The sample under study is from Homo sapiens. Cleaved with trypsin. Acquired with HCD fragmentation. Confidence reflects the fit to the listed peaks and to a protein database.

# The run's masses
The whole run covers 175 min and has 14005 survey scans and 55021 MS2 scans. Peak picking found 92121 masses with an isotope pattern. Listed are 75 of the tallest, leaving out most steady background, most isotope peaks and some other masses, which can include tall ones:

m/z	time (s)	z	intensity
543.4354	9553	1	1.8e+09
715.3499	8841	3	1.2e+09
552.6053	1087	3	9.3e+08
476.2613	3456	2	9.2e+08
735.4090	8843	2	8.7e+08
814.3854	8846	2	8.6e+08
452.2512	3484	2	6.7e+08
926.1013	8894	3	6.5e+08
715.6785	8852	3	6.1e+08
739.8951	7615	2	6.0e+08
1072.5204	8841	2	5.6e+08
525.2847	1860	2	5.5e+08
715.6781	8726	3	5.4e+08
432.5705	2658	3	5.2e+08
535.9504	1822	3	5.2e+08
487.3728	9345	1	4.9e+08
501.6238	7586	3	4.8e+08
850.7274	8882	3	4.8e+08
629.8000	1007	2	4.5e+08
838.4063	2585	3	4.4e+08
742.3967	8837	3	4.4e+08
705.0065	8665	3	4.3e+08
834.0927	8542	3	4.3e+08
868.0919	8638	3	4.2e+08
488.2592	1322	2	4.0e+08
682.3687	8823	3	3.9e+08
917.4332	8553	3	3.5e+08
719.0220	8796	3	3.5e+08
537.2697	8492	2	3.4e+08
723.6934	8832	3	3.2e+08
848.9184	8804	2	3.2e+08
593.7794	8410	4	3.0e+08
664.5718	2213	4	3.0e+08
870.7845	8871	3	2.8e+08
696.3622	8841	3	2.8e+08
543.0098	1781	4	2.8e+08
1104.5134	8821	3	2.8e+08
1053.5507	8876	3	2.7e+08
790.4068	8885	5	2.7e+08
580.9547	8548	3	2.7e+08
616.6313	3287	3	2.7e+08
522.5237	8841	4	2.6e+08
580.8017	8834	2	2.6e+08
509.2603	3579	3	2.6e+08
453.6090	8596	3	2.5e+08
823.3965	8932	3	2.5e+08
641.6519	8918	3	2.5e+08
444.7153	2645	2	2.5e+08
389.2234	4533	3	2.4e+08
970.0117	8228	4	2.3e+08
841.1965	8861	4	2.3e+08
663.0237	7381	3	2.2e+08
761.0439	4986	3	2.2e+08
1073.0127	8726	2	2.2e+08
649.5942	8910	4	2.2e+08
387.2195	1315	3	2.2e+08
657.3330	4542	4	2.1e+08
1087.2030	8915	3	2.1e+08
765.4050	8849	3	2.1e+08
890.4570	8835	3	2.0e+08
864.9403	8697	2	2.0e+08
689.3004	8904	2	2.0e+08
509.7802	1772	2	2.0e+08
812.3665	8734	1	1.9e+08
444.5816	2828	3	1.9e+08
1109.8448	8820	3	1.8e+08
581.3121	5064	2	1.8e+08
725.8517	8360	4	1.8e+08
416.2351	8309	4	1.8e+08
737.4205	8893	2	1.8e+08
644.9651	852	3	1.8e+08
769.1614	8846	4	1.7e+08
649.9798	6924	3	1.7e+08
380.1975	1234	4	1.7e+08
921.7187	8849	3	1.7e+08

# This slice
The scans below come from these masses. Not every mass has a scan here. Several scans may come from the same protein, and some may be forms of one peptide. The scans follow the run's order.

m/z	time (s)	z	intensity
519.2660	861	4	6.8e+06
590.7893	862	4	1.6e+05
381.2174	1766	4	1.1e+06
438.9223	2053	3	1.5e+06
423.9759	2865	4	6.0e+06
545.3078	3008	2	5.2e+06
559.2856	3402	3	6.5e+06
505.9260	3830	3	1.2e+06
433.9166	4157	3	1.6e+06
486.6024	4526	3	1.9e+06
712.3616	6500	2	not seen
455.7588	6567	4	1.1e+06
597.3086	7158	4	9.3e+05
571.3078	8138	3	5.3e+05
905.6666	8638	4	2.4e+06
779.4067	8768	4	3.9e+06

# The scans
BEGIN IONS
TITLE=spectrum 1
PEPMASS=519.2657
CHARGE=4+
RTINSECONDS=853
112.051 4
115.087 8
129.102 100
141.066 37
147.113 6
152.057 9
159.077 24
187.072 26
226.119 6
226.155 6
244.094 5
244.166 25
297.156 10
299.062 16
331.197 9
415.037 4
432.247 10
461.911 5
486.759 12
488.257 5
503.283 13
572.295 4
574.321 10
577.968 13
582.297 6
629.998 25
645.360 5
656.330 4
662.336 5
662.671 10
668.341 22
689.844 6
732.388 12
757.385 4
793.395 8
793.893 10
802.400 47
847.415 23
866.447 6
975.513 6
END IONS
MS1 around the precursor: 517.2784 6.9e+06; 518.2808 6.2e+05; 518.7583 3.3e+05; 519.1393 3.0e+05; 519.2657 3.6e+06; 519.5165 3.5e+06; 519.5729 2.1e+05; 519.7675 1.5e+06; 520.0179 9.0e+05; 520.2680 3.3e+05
Peptide: no confident match

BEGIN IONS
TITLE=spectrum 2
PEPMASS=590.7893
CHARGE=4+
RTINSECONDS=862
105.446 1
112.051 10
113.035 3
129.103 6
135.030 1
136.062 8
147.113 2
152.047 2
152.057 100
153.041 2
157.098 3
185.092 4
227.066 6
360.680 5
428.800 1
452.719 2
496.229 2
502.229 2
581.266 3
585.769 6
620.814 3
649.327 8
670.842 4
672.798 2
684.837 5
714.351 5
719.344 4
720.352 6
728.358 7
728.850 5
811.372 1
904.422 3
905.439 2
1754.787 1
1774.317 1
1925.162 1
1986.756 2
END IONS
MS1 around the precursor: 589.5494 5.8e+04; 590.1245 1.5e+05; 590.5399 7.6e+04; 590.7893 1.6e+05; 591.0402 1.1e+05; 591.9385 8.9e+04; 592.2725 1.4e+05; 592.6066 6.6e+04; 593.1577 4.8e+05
Peptide: GVRAQQRGGSGGEGASPSPSSSSAGK picked at isotope +1, strong, 90%
Annotation: b14 2+ (649.327), b16 2+ (728.358), y8 (720.352), a2 (129.103), b15 2+ (684.837), y8 2+ (360.680), b24 3+ (719.344), y10 (904.422), b13 2+ (620.814), b2 (157.098), y10 2+ (452.719), y1 (147.113), y16-H2O 2+ (672.798), y11 2+ (496.229)

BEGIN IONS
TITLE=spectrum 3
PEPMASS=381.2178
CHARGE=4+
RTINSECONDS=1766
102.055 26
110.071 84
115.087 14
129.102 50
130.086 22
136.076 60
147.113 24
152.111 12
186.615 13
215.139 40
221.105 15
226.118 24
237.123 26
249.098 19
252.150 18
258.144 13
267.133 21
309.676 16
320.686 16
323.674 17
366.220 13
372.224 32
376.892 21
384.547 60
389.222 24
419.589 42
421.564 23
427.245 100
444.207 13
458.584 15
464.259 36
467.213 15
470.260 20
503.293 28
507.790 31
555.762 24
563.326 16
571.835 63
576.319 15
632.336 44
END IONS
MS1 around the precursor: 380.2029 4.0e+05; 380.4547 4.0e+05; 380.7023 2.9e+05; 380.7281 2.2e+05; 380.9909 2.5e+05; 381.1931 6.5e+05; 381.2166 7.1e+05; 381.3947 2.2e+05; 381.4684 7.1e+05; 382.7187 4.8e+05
Peptide: LEHQRLIEAERK, very strong, 99%
Annotation: y10 3+ (427.245), immonium H (110.071), y9 2+ (571.835), y1-H2O (129.102), y5 (632.336), a2 (215.139), y4 (503.293), immonium E (102.055), b6 2+ (389.222), y1 (147.113), y1-NH3 (130.086), y11 3+ (470.260), y4 2+ (252.150), b5-H2O 2+ (323.674), y9-NH3 2+ (563.326), y10 4+ (320.686), y2 2+ (152.111)

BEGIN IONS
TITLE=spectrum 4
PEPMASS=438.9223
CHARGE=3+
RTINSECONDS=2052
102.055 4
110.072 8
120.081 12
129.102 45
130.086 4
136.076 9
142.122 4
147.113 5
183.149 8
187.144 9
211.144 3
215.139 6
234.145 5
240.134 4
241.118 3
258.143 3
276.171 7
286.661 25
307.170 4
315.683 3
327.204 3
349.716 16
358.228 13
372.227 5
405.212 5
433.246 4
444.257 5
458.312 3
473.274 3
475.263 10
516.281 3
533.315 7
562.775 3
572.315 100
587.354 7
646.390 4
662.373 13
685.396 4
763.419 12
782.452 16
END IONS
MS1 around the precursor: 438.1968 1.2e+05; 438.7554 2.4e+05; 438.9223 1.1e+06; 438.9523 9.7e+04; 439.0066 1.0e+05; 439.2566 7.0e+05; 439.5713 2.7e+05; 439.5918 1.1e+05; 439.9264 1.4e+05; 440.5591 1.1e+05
Peptide: LRGTWEKLPSK, very weak, 35%
Annotation: y1-H2O (129.102), y7 2+ (444.257), y1 (147.113), y2 (234.145), precursor-NH3 3+ (433.246), immonium E (102.055), y1-NH3 (130.086)

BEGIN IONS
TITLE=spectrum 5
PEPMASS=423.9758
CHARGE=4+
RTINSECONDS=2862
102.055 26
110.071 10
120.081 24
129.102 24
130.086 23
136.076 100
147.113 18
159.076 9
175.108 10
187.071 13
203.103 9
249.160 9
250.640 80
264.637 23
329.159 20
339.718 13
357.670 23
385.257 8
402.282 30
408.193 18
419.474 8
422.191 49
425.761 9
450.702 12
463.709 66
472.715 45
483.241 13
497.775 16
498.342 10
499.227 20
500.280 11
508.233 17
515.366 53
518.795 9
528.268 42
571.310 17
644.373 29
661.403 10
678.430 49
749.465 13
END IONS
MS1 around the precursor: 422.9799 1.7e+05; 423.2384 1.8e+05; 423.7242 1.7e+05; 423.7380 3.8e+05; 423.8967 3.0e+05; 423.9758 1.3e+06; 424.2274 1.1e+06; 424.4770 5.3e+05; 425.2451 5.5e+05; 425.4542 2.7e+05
Peptide: FRSHEGETAYIRVK, very strong, 99%
Annotation: immonium Y (136.076), b8-H2O 2+ (463.709), y4 (515.366), b7 2+ (422.191), y5 (678.430), b8 2+ (472.715), b4 (528.268), y3 (402.282), immonium E (102.055), immonium F (120.081), y1-H2O (129.102), y1-NH3 (130.086), b6 2+ (357.670), b4 2+ (264.637), b5 2+ (329.159), b9-H2O 2+ (499.227), y1 (147.113), b9 2+ (508.233), int. EG (187.071), y5 2+ (339.718), b12 3+ (483.241), y6 (749.465), y5-NH3 (661.403), immonium H (110.071), y4-NH3 (498.342), y9 2+ (518.795), int. EG-CO (159.076), y7 2+ (425.761), precursor-H2O 4+ (419.474), y3-NH3 (385.257)

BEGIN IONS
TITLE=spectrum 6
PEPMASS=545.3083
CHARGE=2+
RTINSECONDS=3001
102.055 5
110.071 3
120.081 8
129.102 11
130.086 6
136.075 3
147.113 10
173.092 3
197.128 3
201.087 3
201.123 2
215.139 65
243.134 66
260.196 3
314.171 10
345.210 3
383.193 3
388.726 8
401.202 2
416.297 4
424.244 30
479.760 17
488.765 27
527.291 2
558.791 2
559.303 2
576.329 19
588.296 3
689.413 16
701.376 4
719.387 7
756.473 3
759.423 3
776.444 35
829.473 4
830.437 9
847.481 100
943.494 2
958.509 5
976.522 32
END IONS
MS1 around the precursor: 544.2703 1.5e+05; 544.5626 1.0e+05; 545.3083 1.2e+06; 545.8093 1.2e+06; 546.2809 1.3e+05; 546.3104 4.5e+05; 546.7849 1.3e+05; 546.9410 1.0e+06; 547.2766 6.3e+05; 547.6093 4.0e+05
Peptide: IEASLC[+57.0215]RIK, very strong, 99%
Annotation: y7 (847.481), b2 (243.134), a2 (215.139), y6 (776.444), y8 (976.522), y7 2+ (424.244), y8 2+ (488.765), y4 (576.329), y8-H2O 2+ (479.760), y5 (689.413), y1-H2O (129.102), y1 (147.113), b3 (314.171), y6 2+ (388.726), y1-NH3 (130.086), y8-H2O (958.509), immonium E (102.055), y7-H2O (829.473), y3 (416.297), y5 2+ (345.210), b4-H2O (383.193), int. EA (201.087), y6-NH3 (759.423), y2 (260.196), int. EA-CO (173.092), y4-NH3 (559.303), int. SL (201.123), b8 (943.494), b4 (401.202)

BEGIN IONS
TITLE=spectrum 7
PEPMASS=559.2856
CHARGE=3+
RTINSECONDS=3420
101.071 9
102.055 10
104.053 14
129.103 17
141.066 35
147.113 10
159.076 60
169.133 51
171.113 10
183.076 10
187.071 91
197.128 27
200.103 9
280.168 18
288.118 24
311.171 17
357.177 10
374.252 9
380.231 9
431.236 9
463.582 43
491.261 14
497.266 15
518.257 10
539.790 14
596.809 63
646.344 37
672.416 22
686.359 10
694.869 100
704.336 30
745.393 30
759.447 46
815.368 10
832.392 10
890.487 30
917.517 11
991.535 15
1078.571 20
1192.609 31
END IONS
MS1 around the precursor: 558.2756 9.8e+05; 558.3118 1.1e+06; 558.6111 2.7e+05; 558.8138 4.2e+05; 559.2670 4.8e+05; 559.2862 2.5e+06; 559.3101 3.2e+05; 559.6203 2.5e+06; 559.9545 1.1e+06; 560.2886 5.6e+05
Peptide: GETPVNSTMSIGQARK, very strong, 99%
Annotation: y13 2+ (694.869), b2 (187.071), y11 2+ (596.809), a2 (159.076), int. PV-CO (169.133), y7 (759.447), y13 3+ (463.582), y12 2+ (646.344), y11 (1192.609), y8 (890.487), y14 2+ (745.393), int. PV (197.128), b3 (288.118), y6 (672.416), y10 (1078.571), y5 2+ (280.168), y1-H2O (129.103), int. PVN (311.171), y9 (991.535), y14 3+ (497.266), immonium M (104.053), y10 2+ (539.790), y1 (147.113), y13-NH3 2+ (686.359), int. IG (171.113), immonium E (102.055), immonium Q (101.071), y7 2+ (380.231), int. QA (200.103), y3 (374.252)

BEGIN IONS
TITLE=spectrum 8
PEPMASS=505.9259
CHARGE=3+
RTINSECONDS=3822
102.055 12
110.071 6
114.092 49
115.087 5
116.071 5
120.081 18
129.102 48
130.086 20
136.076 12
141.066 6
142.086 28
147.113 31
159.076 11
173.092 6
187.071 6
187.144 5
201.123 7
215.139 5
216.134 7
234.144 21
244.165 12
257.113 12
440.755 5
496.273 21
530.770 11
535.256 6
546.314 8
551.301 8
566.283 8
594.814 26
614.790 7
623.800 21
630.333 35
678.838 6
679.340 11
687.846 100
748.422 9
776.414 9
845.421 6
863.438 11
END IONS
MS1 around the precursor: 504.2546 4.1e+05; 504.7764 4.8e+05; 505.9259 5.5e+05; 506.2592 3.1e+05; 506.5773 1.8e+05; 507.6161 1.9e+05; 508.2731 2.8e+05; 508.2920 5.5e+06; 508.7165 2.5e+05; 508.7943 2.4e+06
Peptide: [+42.0106]-VDASGRAAAEGWRK, strong, 90%
Annotation: y13 2+ (687.846), a1 (114.092), y1-H2O (129.102), y12 2+ (630.333), y1 (147.113), b1 (142.086), y11 2+ (594.814), y1-NH3 (130.086), immonium E (102.055), b2 (257.113), int. AS (159.076), y10 2+ (551.301), y4 (546.314), int. AS-H2O (141.066), int. DA (187.071), y13-H2O 2+ (678.838)

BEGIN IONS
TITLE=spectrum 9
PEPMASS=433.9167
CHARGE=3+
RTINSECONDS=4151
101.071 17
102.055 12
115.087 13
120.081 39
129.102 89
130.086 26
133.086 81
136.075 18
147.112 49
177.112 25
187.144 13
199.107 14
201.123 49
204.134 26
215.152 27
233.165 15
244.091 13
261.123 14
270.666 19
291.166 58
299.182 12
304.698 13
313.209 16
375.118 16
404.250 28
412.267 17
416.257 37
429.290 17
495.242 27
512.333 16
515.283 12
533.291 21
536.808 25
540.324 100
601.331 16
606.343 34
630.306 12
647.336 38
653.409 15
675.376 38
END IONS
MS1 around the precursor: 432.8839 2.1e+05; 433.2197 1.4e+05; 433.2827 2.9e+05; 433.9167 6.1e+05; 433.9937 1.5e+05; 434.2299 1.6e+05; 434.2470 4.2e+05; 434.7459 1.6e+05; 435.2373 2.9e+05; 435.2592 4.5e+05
Peptide: AARLQINELSGK, very strong, 99%
Annotation: b5 (540.324), y1-H2O (129.102), y3 (291.166), int. LS (201.123), y1 (147.112), y6 (647.336), y11-NH3 2+ (606.343), y4 (404.250), y2 (204.134), y1-NH3 (130.086), y5 (533.291), b5 2+ (270.666), immonium Q (101.071), b4 (412.267), a5 (512.333), b6 (653.409), a2 (115.087), int. NE (244.091), b3 (299.182), y6-NH3 (630.306), y5-H2O (515.283), immonium E (102.055)

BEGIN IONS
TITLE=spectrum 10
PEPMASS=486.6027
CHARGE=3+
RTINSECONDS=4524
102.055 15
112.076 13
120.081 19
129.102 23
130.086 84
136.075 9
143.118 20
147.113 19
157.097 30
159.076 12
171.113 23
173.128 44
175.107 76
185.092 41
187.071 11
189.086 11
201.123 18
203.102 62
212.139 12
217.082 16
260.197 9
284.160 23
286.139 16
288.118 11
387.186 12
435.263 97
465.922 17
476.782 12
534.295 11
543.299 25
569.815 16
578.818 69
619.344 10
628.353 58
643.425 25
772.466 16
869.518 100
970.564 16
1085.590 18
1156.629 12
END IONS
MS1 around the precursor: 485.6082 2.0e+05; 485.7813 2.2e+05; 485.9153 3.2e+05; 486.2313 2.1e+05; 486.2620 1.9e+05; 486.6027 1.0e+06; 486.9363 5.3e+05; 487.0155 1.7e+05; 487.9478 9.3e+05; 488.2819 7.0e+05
Peptide: TTVADTPENLRLK, very strong, 99%
Annotation: y7 (869.518), y7 2+ (435.263), y1-NH3 (130.086), a2 (175.107), y10 2+ (578.818), b2 (203.102), y11 2+ (628.353), int. TV-CO (173.128), b2-H2O (185.092), y9 2+ (543.299), y5 (643.425), int. VA (171.113), b3-H2O (284.160), y1-H2O (129.102), int. VA-CO (143.118), y1 (147.113), y9 (1085.590), int. TV (201.123), y8 (970.564), int. VAD (286.139), y6 (772.466), int. DT (217.082), y10-H2O 2+ (569.815), immonium E (102.055), y10 (1156.629), int. TVAD (387.186), y8-H2O 2+ (476.782), int. AD-CO (159.076), y9-H2O 2+ (534.295), int. ADT (288.118), int. AD (187.071), int. DT-CO (189.086), y11-H2O 2+ (619.344), y2 (260.197)

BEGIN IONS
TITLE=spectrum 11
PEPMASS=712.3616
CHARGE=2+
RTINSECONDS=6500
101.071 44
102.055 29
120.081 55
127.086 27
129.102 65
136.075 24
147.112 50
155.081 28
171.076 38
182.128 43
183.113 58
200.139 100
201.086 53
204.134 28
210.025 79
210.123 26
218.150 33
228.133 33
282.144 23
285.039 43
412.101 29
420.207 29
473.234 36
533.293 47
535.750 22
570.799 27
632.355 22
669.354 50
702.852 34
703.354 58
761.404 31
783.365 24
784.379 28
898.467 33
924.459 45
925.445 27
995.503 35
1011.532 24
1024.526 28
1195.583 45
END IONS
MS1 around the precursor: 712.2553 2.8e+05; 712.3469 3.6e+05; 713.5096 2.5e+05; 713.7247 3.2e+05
Peptide: QVAEAYEVLSDAK picked at isotope +1, strong, 90%
Annotation: a2 (200.139), y1-H2O (129.102), precursor-H2O 2+ isotope (703.354), int. AE (201.086), y1 (147.112), y5 (533.293), y11 (1195.583), y8 (924.459), a1 (101.071), y9 (995.503), precursor-H2O 2+ (702.852), b2 (228.133), y2 (218.150), y7 (761.404), y4 (420.207), immonium E (102.055), b2-H2O (210.123), immonium Y (136.075), b3-NH3 (282.144), y6 (632.355)

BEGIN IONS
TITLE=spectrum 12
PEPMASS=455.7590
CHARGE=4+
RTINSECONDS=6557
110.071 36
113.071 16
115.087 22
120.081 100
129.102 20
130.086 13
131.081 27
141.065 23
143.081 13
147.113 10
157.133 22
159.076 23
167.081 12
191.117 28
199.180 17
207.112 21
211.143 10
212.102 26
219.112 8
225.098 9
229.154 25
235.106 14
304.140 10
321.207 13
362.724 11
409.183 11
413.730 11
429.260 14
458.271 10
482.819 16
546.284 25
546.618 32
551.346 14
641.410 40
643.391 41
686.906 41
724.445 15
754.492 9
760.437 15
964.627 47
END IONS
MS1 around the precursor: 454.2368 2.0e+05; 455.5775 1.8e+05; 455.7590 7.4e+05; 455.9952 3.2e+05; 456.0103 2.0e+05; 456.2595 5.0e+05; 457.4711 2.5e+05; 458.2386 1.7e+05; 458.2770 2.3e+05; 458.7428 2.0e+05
Peptide: GTAAFSPSHPLLPLRQK, very strong, 99%
Annotation: immonium F (120.081), y8 (964.627), y11 2+ (643.391), y12 2+ (686.906), y5 (641.410), immonium H (110.071), int. AF-CO (191.117), a2 (131.081), b3-H2O (212.102), b2 (159.076), b2-H2O (141.065), int. AA-CO (115.087), int. FS-CO (207.112), y1-H2O (129.102), y8 2+ (482.819), y13 2+ (760.437), y11 3+ (429.260), int. FS (235.106), y9 2+ (551.346), int. AA (143.081), y5 2+ (321.207), y1-NH3 (130.086), int. SPSH (409.183), y1 (147.113), y12 3+ (458.271), int. PL (211.143), y6 (754.492), int. SH (225.098), int. AF (219.112)

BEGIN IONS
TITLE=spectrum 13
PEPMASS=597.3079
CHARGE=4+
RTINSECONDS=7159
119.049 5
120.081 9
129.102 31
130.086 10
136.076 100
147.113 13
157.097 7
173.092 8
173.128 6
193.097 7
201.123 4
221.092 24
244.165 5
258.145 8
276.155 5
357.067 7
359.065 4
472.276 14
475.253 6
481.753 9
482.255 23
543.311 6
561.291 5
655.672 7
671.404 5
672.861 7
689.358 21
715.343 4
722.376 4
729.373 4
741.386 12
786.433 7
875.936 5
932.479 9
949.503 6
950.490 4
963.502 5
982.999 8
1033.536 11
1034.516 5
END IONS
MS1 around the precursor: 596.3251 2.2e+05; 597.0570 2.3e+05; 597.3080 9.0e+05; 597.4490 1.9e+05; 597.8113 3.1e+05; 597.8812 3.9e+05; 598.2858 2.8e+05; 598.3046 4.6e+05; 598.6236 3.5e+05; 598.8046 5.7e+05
Peptide: YGVTTLVRVC[+57.0215]DATYDKAPVEK picked at isotope +1, very strong, 99%
Annotation: immonium Y (136.076), y1-H2O (129.102), b2 (221.092), y18 3+ (689.358), y4 (472.276), y1 (147.113), y20 3+ (741.386), y18 2+ (1033.536), y1-NH3 (130.086), y16 2+ (932.479), y2-H2O (258.145), int. AT (173.092), y17 2+ (982.999), y7 (786.433), a2 (193.097), y17 3+ (655.672), int. GV (157.097), y5 (543.311), int. VT-CO (173.128), y8 2+ (475.253), y8 (949.503), y2 (276.155), y10 2+ (561.291), y15 2+ (875.936), y6 (671.404), int. VT (201.123), y19 3+ (722.376)

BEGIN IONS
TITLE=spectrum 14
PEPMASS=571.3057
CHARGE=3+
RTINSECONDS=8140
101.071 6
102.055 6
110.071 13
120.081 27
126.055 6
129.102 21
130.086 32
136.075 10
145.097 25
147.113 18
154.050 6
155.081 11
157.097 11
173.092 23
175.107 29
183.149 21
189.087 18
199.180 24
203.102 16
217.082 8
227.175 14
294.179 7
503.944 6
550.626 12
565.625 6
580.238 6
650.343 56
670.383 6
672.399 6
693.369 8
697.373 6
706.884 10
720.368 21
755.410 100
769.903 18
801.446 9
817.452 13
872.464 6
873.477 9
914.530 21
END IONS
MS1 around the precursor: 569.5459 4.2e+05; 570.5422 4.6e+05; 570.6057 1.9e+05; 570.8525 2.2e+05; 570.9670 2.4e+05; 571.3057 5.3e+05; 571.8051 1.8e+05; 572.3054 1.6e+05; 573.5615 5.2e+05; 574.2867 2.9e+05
Peptide: TAVSASRNMSIIDAFK picked at isotope +1, moderate, 75%
Annotation: y1-NH3 (130.086), immonium F (120.081), a2 (145.097), b2 (173.092), y1-H2O (129.102), y13 2+ (720.368), y14 2+ (769.903), y1 (147.113), b2-H2O (155.081), y2 (294.179)

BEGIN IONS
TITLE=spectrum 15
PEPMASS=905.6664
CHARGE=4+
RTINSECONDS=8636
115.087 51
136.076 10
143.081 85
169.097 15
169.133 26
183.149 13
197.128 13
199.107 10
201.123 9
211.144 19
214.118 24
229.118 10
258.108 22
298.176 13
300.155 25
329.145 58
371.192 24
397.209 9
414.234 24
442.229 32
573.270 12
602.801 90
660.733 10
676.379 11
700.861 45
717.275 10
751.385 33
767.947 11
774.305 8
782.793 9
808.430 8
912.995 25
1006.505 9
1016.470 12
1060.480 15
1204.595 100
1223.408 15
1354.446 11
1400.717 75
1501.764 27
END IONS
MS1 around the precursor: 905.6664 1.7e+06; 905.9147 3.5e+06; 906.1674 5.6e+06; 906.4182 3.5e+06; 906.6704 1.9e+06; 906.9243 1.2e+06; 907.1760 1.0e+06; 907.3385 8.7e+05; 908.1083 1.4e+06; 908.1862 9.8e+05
Peptide: AAADLMTYC[+57.0215]DAHAC[+57.0215]EDPLITPVPTSENPFREK, strong, 90%
Annotation: y10 (1204.595), y10 2+ (602.801), b2 (143.081), y12 (1400.717), b4 (329.145), a2 (115.087), y12 2+ (700.861), y13 2+ (751.385), b5 (442.229), y13 (1501.764), int. PV-CO (169.133), y16 2+ (912.995), int. ADL (300.155), a5 (414.234), int. AADL (371.192), b3 (214.118), int. AAD (258.108), int. PL (211.144), int. TPV (298.176), int. PL-CO (183.149), int. PV (197.128), b6 (573.270), y26 3+ (1016.470), y5 (676.379), int. TP (199.107), int. DL (229.118), immonium Y (136.076), int. DL-CO (201.123)

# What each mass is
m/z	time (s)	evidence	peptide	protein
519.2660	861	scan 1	unknown	-
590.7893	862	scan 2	GVRAQQRGGSGGEGASPSPSSSSAGK picked at isotope +1	MTCL3
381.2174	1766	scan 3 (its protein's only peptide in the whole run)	LEHQRLIEAERK	STAMBPL1 (rests on one peptide)
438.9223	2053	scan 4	LRGTWEKLPSK (only a guess)	-
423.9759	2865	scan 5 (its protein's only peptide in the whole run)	FRSHEGETAYIRVK	SRSF1 (rests on one peptide)
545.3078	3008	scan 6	IEASLC[+57.0215]RIK	GNG3
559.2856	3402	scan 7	GETPVNSTMSIGQARK	GNG3
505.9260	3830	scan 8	[+42.0106]-VDASGRAAAEGWRK	CAMSAP1
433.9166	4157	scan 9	AARLQINELSGK	MTCL3
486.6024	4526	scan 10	TTVADTPENLRLK	NEBL
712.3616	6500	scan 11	QVAEAYEVLSDAK picked at isotope +1	DNAJB6 (or a close relative)
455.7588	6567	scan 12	GTAAFSPSHPLLPLRQK	CAMSAP1
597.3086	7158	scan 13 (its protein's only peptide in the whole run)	YGVTTLVRVC[+57.0215]DATYDKAPVEK picked at isotope +1	PTP4A2 (rests on one peptide)
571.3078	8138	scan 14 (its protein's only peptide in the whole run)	TAVSASRNMSIIDAFK picked at isotope +1 (uncertain)	MRE11, if the peptide is right (rests on one peptide)
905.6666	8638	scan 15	AAADLMTYC[+57.0215]DAHAC[+57.0215]EDPLITPVPTSENPFREK	GNG3
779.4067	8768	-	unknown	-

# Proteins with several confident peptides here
- Scans 2 and 9: 2 peptides of Microtubule cross-linking factor 3 (MTCL3, Q5TF21). These scans cover residues 200-225 and 707-718 of its 947 residues.
- Scans 6, 7 and 15: 3 peptides of Guanine nucleotide-binding protein G(I)/G(S)/G(O) subunit gamma-3 (GNG3, P63215). These scans cover residues 3-18, 25-33 and 37-68 of its 75 residues.
- Scans 8 and 12: 2 peptides of Calmodulin-regulated spectrin-associated protein 1 (CAMSAP1, Q5T5Y3). These scans cover residues 2-15 and 411-427 of its 1602 residues.